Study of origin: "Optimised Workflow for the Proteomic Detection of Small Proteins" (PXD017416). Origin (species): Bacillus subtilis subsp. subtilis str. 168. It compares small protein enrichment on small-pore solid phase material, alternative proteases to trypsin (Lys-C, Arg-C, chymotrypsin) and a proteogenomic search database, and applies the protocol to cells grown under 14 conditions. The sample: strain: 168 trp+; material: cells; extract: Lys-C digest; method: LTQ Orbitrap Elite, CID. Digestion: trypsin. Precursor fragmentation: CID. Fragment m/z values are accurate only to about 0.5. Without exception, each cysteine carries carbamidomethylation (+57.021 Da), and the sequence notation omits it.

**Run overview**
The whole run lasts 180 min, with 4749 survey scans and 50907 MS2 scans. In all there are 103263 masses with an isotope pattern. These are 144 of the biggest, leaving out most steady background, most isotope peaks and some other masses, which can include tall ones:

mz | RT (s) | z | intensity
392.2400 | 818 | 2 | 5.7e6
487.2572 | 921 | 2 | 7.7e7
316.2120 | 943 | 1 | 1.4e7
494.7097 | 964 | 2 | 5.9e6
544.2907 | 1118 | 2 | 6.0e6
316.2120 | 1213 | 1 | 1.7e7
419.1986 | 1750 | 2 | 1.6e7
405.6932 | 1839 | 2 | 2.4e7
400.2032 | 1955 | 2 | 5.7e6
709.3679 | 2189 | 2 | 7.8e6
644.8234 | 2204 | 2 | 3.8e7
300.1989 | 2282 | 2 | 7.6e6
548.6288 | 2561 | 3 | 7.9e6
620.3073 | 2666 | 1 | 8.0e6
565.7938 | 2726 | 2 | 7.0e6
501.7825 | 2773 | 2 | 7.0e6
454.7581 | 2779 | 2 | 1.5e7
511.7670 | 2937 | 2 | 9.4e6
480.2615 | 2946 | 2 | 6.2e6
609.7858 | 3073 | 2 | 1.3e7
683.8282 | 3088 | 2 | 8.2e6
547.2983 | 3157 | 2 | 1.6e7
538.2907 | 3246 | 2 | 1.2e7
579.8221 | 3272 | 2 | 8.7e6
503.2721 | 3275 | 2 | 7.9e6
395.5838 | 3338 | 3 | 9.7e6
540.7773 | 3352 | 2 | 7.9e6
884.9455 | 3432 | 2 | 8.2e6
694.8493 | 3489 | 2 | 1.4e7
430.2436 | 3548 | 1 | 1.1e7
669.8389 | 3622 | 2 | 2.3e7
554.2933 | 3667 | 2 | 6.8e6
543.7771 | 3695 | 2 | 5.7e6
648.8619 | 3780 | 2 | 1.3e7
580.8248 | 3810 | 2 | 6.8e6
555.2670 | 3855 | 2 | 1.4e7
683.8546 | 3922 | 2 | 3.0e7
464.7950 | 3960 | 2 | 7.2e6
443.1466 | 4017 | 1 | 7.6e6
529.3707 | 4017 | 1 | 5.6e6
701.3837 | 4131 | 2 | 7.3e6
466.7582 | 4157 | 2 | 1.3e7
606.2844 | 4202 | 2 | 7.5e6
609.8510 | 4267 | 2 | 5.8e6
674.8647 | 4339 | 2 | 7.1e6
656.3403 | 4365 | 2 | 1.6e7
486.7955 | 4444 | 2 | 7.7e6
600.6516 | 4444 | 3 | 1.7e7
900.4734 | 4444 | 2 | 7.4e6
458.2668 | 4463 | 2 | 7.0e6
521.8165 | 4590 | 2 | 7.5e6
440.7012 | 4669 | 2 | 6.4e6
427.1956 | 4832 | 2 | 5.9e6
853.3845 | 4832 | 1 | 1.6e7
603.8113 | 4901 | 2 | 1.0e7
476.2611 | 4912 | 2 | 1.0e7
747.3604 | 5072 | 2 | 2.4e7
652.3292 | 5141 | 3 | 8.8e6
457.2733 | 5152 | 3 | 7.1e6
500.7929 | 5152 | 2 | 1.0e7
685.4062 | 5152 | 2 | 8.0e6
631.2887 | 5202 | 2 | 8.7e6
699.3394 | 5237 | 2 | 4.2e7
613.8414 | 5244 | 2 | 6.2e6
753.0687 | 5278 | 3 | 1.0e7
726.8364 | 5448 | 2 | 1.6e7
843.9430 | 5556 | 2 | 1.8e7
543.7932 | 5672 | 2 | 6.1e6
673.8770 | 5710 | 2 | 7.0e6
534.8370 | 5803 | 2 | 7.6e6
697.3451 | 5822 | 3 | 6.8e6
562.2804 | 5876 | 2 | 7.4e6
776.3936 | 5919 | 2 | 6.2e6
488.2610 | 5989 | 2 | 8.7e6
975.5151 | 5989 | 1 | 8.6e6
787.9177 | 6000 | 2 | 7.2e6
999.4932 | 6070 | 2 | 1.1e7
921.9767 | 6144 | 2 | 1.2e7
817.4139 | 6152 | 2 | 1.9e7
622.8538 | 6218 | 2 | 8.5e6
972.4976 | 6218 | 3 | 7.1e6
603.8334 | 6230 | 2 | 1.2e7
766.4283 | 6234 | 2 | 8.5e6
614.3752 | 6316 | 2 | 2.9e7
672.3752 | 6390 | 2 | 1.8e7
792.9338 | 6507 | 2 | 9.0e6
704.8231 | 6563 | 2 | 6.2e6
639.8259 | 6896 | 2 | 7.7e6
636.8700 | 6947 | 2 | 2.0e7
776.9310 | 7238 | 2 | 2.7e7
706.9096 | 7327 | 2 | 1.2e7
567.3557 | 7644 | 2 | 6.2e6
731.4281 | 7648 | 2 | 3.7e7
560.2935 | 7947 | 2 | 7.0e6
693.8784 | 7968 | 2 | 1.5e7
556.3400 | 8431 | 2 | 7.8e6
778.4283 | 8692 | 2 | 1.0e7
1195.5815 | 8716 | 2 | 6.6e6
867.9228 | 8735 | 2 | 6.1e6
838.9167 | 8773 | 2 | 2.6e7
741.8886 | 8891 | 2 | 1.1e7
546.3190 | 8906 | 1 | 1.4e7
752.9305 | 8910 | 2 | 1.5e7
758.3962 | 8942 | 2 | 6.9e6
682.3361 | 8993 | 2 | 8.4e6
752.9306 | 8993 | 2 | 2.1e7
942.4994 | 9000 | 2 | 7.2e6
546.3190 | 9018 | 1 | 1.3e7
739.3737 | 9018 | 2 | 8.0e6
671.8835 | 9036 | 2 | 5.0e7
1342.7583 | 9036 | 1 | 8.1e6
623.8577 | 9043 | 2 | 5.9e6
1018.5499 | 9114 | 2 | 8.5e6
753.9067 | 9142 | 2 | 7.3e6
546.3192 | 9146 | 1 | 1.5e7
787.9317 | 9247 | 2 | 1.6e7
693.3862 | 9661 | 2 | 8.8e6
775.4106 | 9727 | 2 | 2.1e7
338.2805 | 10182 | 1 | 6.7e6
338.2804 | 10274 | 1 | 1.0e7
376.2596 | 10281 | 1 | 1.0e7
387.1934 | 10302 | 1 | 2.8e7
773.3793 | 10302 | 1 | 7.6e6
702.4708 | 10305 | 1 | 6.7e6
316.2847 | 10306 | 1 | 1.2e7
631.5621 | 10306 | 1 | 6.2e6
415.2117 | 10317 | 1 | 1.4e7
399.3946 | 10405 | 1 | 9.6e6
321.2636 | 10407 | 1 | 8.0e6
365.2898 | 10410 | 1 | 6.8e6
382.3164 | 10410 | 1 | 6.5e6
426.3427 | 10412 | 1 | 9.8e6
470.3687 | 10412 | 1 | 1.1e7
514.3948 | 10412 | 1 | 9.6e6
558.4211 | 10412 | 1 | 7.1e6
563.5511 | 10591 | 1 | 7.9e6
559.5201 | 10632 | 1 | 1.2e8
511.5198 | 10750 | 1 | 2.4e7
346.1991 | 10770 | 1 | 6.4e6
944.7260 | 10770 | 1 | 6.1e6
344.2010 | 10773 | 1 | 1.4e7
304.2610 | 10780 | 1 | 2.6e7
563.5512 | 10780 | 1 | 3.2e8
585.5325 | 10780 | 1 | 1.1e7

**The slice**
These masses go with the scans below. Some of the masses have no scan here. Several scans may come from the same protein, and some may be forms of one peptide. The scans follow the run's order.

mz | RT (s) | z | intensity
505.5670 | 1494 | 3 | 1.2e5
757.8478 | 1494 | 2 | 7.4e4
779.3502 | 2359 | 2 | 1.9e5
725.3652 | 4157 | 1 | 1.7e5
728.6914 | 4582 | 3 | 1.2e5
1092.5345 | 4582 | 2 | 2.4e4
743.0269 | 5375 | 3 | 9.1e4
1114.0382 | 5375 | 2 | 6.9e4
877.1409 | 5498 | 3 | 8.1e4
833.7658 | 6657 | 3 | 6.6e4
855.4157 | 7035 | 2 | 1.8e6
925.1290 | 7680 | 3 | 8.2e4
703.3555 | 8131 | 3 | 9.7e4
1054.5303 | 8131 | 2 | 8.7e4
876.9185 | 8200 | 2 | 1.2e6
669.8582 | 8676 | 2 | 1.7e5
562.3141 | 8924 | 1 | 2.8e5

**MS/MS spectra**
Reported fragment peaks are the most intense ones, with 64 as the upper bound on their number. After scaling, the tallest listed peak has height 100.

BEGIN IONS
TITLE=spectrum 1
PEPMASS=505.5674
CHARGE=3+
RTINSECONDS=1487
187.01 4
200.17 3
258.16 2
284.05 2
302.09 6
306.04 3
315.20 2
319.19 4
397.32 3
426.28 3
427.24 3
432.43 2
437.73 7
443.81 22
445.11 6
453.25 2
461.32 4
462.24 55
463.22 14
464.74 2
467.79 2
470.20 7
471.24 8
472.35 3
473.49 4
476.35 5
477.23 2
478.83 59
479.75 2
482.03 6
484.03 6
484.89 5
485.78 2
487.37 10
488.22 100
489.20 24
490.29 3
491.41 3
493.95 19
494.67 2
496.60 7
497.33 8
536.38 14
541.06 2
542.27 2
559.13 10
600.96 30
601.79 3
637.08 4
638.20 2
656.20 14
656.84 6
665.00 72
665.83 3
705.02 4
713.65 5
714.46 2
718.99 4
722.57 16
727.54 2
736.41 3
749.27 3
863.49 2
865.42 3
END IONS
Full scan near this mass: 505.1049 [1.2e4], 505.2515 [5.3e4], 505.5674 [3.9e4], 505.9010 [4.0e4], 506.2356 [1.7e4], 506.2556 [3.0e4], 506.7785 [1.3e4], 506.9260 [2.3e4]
Putative IDs: {"ADQEDYRQYQAK": 0.99}
From: Small ribosomal subunit protein bS1 homolog (ypfD, P38494)
Peak identities:
397.32 y6^2
478.83 y7^2
536.38 y8^2
600.96 y9^2
665.00 y10^2
443.81 y10^3
722.57 y11^2
187.01 b2
315.20 b3
559.13 b5
656.20 y10-H2O^2 or y10-NH3^2

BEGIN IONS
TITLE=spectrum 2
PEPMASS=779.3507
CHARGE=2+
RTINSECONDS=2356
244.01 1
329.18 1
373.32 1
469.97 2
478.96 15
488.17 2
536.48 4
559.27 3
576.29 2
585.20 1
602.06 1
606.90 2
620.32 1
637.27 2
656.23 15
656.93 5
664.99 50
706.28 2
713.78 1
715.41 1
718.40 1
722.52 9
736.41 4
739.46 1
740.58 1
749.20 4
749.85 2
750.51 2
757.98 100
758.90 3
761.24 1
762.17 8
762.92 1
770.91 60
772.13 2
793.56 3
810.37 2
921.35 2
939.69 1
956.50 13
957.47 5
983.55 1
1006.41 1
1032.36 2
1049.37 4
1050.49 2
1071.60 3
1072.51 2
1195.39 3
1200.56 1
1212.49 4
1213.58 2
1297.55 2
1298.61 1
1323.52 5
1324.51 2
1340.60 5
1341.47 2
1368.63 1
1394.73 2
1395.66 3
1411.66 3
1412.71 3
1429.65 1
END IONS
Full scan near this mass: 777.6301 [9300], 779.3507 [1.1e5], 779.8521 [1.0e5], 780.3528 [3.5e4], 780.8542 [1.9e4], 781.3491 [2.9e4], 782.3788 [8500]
Relative to scan 1, the neutral mass is about 43.01 Da heavier. Shared peaks include that scan's y7^2, y8^2, y10^2 and y11^2.
Putative IDs: {"(carb)-ADQEDYRQYQAK": 0.80}
From: Small ribosomal subunit protein bS1 homolog (ypfD, P38494), if the peptide is right
Peak identities:
637.27 y5
793.56 y6
956.50 y7
478.96 y7^2
1071.60 y8
536.48 y8^2
664.99 y10^2
722.52 y11^2
921.35 b7
1049.37 b8
1212.49 b9
1340.60 b10
1411.66 b11
585.20 b5-NH3
1032.36 b8-NH3
1323.52 b10-NH3
1394.73 b11-NH3
656.23 y10-H2O^2 or y10-NH3^2
957.47 y7 M+1
1050.49 b8 M+1
1072.51 y8 M+1
1213.58 b9 M+1
1324.51 b10-NH3 M+1
1341.47 b10 M+1
1412.71 b11 M+1

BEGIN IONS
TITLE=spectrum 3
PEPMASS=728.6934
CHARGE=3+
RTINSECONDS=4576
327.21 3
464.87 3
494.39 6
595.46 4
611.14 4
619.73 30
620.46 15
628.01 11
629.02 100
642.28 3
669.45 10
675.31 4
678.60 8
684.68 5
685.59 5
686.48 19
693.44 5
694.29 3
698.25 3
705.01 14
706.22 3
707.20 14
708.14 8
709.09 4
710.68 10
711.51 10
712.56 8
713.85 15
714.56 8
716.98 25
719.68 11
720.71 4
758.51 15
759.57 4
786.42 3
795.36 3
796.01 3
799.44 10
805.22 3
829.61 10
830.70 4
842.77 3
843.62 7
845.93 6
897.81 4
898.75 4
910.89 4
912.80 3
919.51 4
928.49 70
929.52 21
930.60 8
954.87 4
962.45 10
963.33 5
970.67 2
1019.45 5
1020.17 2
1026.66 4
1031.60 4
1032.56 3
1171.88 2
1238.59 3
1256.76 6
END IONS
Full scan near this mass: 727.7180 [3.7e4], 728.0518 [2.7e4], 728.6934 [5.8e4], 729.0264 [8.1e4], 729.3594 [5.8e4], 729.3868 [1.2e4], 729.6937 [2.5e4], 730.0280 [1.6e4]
Putative IDs: {"HQYEAGLEPQTTAYTFTVK": 0.99}
From: D-alanine aminotransferase (dat, O07597)
Peak identities:
494.39 y4
595.46 y5
758.51 y6
829.61 y7
930.60 y8
1031.60 y9
1256.76 y11
629.02 y11^2
693.44 y12^2
686.48 b6
799.44 b7
928.49 b8
464.87 b8^2
628.01 b11^2
678.60 b12^2
713.85 b13^2
795.36 b14^2
845.93 b15^2
919.51 b16^2
705.01 b13-H2O^2
669.45 b12-H2O^2 or b6-NH3
759.57 y6 M+1
830.70 y7 M+1
929.52 b8 M+1
1032.56 y9 M+1

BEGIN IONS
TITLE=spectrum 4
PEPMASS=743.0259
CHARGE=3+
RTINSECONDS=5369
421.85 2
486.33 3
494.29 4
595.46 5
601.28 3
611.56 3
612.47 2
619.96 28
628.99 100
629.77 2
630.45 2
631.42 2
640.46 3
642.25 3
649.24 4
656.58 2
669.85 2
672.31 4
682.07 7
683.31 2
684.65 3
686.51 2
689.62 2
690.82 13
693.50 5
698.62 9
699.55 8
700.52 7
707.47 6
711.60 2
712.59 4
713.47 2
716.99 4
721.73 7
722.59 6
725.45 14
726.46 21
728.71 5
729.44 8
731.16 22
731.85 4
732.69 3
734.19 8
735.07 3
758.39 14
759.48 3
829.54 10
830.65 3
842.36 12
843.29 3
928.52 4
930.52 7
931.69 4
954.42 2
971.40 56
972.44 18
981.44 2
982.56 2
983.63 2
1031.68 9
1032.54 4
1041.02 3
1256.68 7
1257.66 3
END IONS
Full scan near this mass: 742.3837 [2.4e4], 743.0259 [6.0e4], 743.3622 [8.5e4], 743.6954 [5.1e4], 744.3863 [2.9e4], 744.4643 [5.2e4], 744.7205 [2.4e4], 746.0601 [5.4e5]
Against scan 3, this peptide measures about 43.00 Da heavier. Shared peaks include scan 3's y5, y6, y7, y8, y9, y11, y11^2 and y12^2. Moved by the same mass: scan 3's b6 to 729.44, b7 to 842.36, b8 to 971.40.
Putative IDs: {"(carb)-HQYEAGLEPQTTAYTFTVK": 0.80}
From: D-alanine aminotransferase (dat, O07597), if the peptide is right
Peak identities:
494.29 y4
595.46 y5
758.39 y6
829.54 y7
930.52 y8
1031.68 y9
1256.68 y11
628.99 y11^2
693.50 y12^2
601.28 b4
672.31 b5
729.44 b6
842.36 b7
971.40 b8
1041.02 b18^2
619.96 y11-H2O^2
954.42 b8-NH3
690.82 b12-H2O^2
726.46 b13-H2O^2
759.48 y6 M+1
830.65 y7 M+1
843.29 b7 M+1
931.69 y8 M+1
972.44 b8 M+1
1032.54 y9 M+1
1257.66 y11 M+1

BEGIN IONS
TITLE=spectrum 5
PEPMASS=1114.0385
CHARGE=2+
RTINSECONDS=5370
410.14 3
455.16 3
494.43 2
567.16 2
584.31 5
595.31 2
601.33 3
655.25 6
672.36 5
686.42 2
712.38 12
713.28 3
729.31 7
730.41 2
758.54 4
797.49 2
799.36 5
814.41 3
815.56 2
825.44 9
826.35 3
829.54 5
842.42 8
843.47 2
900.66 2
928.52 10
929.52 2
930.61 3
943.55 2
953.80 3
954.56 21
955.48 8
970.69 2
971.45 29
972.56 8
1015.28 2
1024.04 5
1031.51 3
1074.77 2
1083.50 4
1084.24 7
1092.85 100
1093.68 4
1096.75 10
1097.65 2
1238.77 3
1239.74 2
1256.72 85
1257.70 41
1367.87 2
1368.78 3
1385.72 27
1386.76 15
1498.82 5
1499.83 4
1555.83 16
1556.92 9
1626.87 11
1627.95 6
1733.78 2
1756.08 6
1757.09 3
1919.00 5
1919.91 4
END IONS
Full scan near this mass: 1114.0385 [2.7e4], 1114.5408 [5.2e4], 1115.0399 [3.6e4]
Compared with scan 3, the neutral mass is about 43.00 Da heavier. Shared peaks include that scan's y4, y5, y6, y7, y8, y9 and y11. Shifted by that mass: that scan's b6 to 729.31, b7 to 842.42, b8 to 971.45.
Putative IDs: {"(carb)-HQYEAGLEPQTTAYTFTVK": 0.90}
From: D-alanine aminotransferase (dat, O07597)
Peak identities:
494.43 y4
595.31 y5
758.54 y6
829.54 y7
930.61 y8
1031.51 y9
1256.72 y11
1385.72 y12
1498.82 y13
1555.83 y14
1626.87 y15
1919.00 y17
1024.04 y18^2
601.33 b4
672.36 b5
729.31 b6
842.42 b7
971.45 b8
1733.78 b15
1238.77 y11-H2O
1368.78 y12-NH3
455.16 b3-NH3
584.31 b4-NH3
655.25 b5-NH3
712.38 b6-NH3
825.44 b7-NH3
954.56 b8-NH3
814.41 a7
943.55 a8
713.28 b6-NH3 M+1
730.41 b6 M+1
826.35 b7-NH3 M+1
843.47 b7 M+1
955.48 b8-NH3 M+1
972.56 b8 M+1
1257.70 y11 M+1
1386.76 y12 M+1
1499.83 y13 M+1
1556.92 y14 M+1
1627.95 y15 M+1
1919.91 y17 M+1

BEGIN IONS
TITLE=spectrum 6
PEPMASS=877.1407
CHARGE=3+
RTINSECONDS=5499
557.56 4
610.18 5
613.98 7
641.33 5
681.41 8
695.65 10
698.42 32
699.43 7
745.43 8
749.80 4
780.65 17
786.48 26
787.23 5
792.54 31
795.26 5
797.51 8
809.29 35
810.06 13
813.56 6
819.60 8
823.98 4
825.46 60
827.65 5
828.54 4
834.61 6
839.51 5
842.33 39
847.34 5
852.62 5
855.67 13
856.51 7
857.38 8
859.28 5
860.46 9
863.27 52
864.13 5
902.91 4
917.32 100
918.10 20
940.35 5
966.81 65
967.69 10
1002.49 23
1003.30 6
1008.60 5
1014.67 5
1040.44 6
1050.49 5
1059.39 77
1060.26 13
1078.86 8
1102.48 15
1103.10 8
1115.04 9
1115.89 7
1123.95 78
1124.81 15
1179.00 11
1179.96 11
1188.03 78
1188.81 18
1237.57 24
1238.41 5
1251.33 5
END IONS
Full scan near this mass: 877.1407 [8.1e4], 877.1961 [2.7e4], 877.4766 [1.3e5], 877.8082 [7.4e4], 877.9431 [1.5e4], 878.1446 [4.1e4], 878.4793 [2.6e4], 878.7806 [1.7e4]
Putative IDs: {"(carb)-LVQENAVSEGAVYIQTTRGVAPRK": 0.75}
From: D-alanine aminotransferase (dat, O07597), if the peptide is right
Peak identities:
695.65 y12^2
745.43 y13^2
780.65 y14^2
809.29 y15^2
917.32 y17^2
966.81 y18^2
1059.39 y20^2
1123.95 y21^2
1188.03 y22^2
792.54 y22^3
1237.57 y23^2
825.46 y23^3
698.42 b6
797.51 b7
681.41 b6-NH3
1002.49 b18^2 or y19^2
699.43 b6 M+1

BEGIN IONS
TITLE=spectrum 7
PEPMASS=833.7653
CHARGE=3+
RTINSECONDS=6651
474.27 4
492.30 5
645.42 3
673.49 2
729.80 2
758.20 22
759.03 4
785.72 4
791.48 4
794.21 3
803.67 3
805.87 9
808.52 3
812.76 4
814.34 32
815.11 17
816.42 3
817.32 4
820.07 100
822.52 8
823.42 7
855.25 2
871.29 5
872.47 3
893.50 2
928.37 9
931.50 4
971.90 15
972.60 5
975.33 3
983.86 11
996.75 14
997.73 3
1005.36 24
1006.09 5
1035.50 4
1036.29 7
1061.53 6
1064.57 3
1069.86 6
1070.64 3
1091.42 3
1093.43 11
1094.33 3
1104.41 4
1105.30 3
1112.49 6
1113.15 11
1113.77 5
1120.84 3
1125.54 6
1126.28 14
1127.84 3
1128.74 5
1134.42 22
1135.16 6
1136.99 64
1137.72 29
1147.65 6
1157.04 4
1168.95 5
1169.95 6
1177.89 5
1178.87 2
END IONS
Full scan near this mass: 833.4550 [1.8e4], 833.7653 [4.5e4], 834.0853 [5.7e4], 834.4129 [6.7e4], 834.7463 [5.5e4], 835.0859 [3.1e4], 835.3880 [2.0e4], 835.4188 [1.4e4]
Putative IDs: unknown

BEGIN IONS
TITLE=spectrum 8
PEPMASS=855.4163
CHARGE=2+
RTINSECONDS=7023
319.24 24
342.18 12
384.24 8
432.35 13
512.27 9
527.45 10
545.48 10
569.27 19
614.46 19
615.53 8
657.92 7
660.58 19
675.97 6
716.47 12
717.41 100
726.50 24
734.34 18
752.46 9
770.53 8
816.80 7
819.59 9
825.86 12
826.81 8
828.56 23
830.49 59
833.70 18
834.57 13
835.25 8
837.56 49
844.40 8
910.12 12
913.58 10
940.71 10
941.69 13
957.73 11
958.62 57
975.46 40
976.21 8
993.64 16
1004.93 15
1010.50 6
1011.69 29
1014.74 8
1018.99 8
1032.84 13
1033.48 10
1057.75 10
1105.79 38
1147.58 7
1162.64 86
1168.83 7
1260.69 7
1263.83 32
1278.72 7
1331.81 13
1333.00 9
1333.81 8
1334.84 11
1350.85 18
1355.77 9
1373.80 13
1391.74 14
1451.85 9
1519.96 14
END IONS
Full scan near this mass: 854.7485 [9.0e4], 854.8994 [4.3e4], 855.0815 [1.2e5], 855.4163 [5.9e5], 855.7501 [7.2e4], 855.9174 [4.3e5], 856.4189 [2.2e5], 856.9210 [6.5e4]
Putative IDs: {"EETSTGFQLGDLIGDK": 0.99}
From: Small ribosomal subunit protein bS1 homolog (ypfD, P38494)
Peak identities:
319.24 y3
432.35 y4
545.48 y5
660.58 y6
717.41 y7
830.49 y8
958.62 y9
1105.79 y10
1162.64 y11
1263.83 y12
1350.85 y13
675.97 y13^2
1451.85 y14
726.50 y14^2
752.46 b7
993.64 b9
1278.72 b12
1391.74 b13
527.45 y5-H2O
941.69 y9-NH3
342.18 b3-H2O
734.34 b7-H2O
975.46 b9-H2O
1033.48 b10-NH3
1147.58 b11-H2O
1260.69 b12-H2O
1373.80 b13-H2O

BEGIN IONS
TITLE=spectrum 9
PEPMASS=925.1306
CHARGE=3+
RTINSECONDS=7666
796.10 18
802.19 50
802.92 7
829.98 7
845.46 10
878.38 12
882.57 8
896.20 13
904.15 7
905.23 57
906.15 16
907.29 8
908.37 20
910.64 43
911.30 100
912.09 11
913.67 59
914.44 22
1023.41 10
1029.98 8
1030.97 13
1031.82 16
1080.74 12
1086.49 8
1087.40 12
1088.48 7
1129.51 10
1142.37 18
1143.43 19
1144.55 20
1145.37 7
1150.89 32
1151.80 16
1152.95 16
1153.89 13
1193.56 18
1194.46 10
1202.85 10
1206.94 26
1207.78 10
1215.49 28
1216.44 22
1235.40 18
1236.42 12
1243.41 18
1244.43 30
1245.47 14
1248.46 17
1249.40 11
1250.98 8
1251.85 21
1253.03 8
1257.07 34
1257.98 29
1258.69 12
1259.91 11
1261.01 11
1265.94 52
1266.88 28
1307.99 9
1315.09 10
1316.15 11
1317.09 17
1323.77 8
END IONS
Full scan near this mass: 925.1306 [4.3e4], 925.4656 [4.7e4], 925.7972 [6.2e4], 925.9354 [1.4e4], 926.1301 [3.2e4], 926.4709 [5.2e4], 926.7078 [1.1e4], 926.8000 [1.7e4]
Putative IDs: no confident match

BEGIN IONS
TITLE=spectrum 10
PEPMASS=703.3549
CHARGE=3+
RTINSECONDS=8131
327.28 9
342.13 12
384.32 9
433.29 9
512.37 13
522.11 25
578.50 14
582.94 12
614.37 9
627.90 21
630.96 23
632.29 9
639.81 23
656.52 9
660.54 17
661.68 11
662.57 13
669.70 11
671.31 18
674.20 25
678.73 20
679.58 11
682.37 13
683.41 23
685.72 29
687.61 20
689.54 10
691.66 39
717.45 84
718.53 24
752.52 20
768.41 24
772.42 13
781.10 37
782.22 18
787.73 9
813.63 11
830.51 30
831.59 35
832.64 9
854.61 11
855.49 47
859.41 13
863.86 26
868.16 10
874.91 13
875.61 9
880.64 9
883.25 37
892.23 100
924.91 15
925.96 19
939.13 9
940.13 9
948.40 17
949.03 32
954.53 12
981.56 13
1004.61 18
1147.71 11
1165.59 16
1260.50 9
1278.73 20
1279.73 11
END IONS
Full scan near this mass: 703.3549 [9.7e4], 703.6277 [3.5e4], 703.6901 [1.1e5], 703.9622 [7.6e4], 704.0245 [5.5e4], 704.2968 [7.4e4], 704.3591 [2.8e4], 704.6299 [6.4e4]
Relative to scan 8, the neutral mass is about 398.22 Da heavier. Shared peaks include that scan's b12. Moved by the same mass, divided by the ion's charge: that scan's y3 to 717.45 (y6 here), y4 to 830.51 (y7 here), y13^2 to 874.91 (y16^2 here), y14^2 to 925.96 (y17^2 here).
Putative IDs: {"EETSTGFQLGDLIGDK(carb)LNK": 0.85}
From: Small ribosomal subunit protein bS1 homolog (ypfD, P38494)
Peak identities:
660.54 y5
717.45 y6
830.51 y7
781.10 y14^2
831.59 y15^2
874.91 y16^2
925.96 y17^2
880.64 b8
1165.59 b11
1278.73 b12
639.81 b12^2
868.16 b16^2
342.13 b3-H2O
687.61 b13-H2O^2
752.52 y13^2 or b7
718.53 y6 M+1
1279.73 b12 M+1

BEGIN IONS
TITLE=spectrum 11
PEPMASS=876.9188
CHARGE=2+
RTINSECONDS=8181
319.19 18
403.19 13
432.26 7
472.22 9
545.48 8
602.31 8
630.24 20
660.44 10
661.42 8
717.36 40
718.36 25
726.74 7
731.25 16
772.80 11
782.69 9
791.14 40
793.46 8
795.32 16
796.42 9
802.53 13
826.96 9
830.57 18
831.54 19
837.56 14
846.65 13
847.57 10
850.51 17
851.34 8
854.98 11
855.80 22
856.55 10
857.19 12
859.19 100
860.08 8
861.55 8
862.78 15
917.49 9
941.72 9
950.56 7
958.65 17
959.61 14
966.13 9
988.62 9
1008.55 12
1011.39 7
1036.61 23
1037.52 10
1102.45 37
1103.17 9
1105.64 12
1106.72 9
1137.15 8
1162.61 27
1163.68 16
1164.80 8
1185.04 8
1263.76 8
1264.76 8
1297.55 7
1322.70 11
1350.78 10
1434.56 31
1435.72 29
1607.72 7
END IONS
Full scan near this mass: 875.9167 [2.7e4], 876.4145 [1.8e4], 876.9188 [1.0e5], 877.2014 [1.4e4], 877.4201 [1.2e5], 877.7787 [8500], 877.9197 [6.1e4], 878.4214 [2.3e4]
Compared with scan 8, this peptide measures about 43.01 Da heavier. Shared peaks include that scan's y7, y8, y9, y10, y11, y12, y13 and y14^2. Moved by the same mass: scan 8's b7 to 795.32, b9 to 1036.61, b13 to 1434.56.
Putative IDs: {"(carb)-EETSTGFQLGDLIGDK": 0.85}
From: Small ribosomal subunit protein bS1 homolog (ypfD, P38494)
Peak identities:
319.19 y3
432.26 y4
545.48 y5
660.44 y6
717.36 y7
830.57 y8
958.65 y9
1105.64 y10
1162.61 y11
1263.76 y12
1350.78 y13
726.74 y14^2
791.14 y15^2
403.19 b3
795.32 b7
1036.61 b9
1434.56 b13
472.22 b4-H2O
630.24 b6-H2O
796.42 b7 M+1
1037.52 b9 M+1
1106.72 y10 M+1
1163.68 y11 M+1
1264.76 y12 M+1
1435.72 b13 M+1

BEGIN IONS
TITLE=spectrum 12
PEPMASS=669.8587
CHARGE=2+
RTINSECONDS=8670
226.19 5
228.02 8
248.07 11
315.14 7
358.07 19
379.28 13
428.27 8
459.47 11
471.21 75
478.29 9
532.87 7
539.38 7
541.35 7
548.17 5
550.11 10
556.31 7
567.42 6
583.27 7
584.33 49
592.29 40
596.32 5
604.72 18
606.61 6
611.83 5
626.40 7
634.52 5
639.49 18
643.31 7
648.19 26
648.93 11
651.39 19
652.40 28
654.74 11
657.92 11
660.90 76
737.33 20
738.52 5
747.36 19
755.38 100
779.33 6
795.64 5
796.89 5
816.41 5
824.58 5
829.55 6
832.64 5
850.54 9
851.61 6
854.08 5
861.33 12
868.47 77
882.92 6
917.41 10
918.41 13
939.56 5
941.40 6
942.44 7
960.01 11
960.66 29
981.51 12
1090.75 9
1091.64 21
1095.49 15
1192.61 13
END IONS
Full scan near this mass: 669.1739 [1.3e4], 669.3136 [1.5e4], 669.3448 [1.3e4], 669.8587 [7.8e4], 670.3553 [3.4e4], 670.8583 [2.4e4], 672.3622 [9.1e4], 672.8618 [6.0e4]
Putative IDs: {"(carb)-SLNLLYNVMTK": 0.90}
From: D-alanine aminotransferase (dat, O07597)
Peak identities:
248.07 y2
379.28 y3
478.29 y4
592.29 y5
755.38 y6
868.47 y7
981.51 y8
1095.49 y9
604.72 y10^2
358.07 b3
471.21 b4
584.33 b5
747.36 b6
861.33 b7
1091.64 b9
1192.61 b10
737.33 y6-H2O
226.19 b2-H2O
567.42 b5-NH3
942.44 b8-H2O
556.31 a5
660.90 p-H2O^2
738.52 y6-H2O M+1

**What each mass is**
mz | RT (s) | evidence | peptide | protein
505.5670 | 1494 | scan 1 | ADQEDYRQYQAK | ypfD
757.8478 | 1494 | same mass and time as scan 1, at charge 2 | ADQEDYRQYQAK | ypfD
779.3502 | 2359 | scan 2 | (carb)-ADQEDYRQYQAK (uncertain) | ypfD, if the peptide is right
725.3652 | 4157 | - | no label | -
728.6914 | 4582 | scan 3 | HQYEAGLEPQTTAYTFTVK | dat
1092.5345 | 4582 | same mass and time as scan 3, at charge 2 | HQYEAGLEPQTTAYTFTVK | dat
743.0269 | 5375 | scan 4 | (carb)-HQYEAGLEPQTTAYTFTVK (uncertain) | dat, if the peptide is right
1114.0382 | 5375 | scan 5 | (carb)-HQYEAGLEPQTTAYTFTVK | dat
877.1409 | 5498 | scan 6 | (carb)-LVQENAVSEGAVYIQTTRGVAPRK (uncertain) | dat, if the peptide is right
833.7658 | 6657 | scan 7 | no label | -
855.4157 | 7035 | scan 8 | EETSTGFQLGDLIGDK | ypfD
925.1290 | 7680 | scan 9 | no label | -
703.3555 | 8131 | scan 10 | EETSTGFQLGDLIGDK(carb)LNK | ypfD
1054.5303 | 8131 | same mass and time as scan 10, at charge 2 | EETSTGFQLGDLIGDK(carb)LNK | ypfD
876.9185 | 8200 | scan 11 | (carb)-EETSTGFQLGDLIGDK | ypfD
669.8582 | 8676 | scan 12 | (carb)-SLNLLYNVMTK | dat
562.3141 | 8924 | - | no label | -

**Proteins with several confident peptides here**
- Scans 1, 8, 10 and 11: 3 peptides of Small ribosomal subunit protein bS1 homolog (ypfD, P38494). These scans cover residues 350-380 of its 382 residues. Scan 2 may belong here too.
- Scans 3, 5 and 12: 2 peptides of D-alanine aminotransferase (dat, O07597). These scans cover residues 100-118 and 145-155 of its 282 residues. Scans 4 and 6 may belong here too.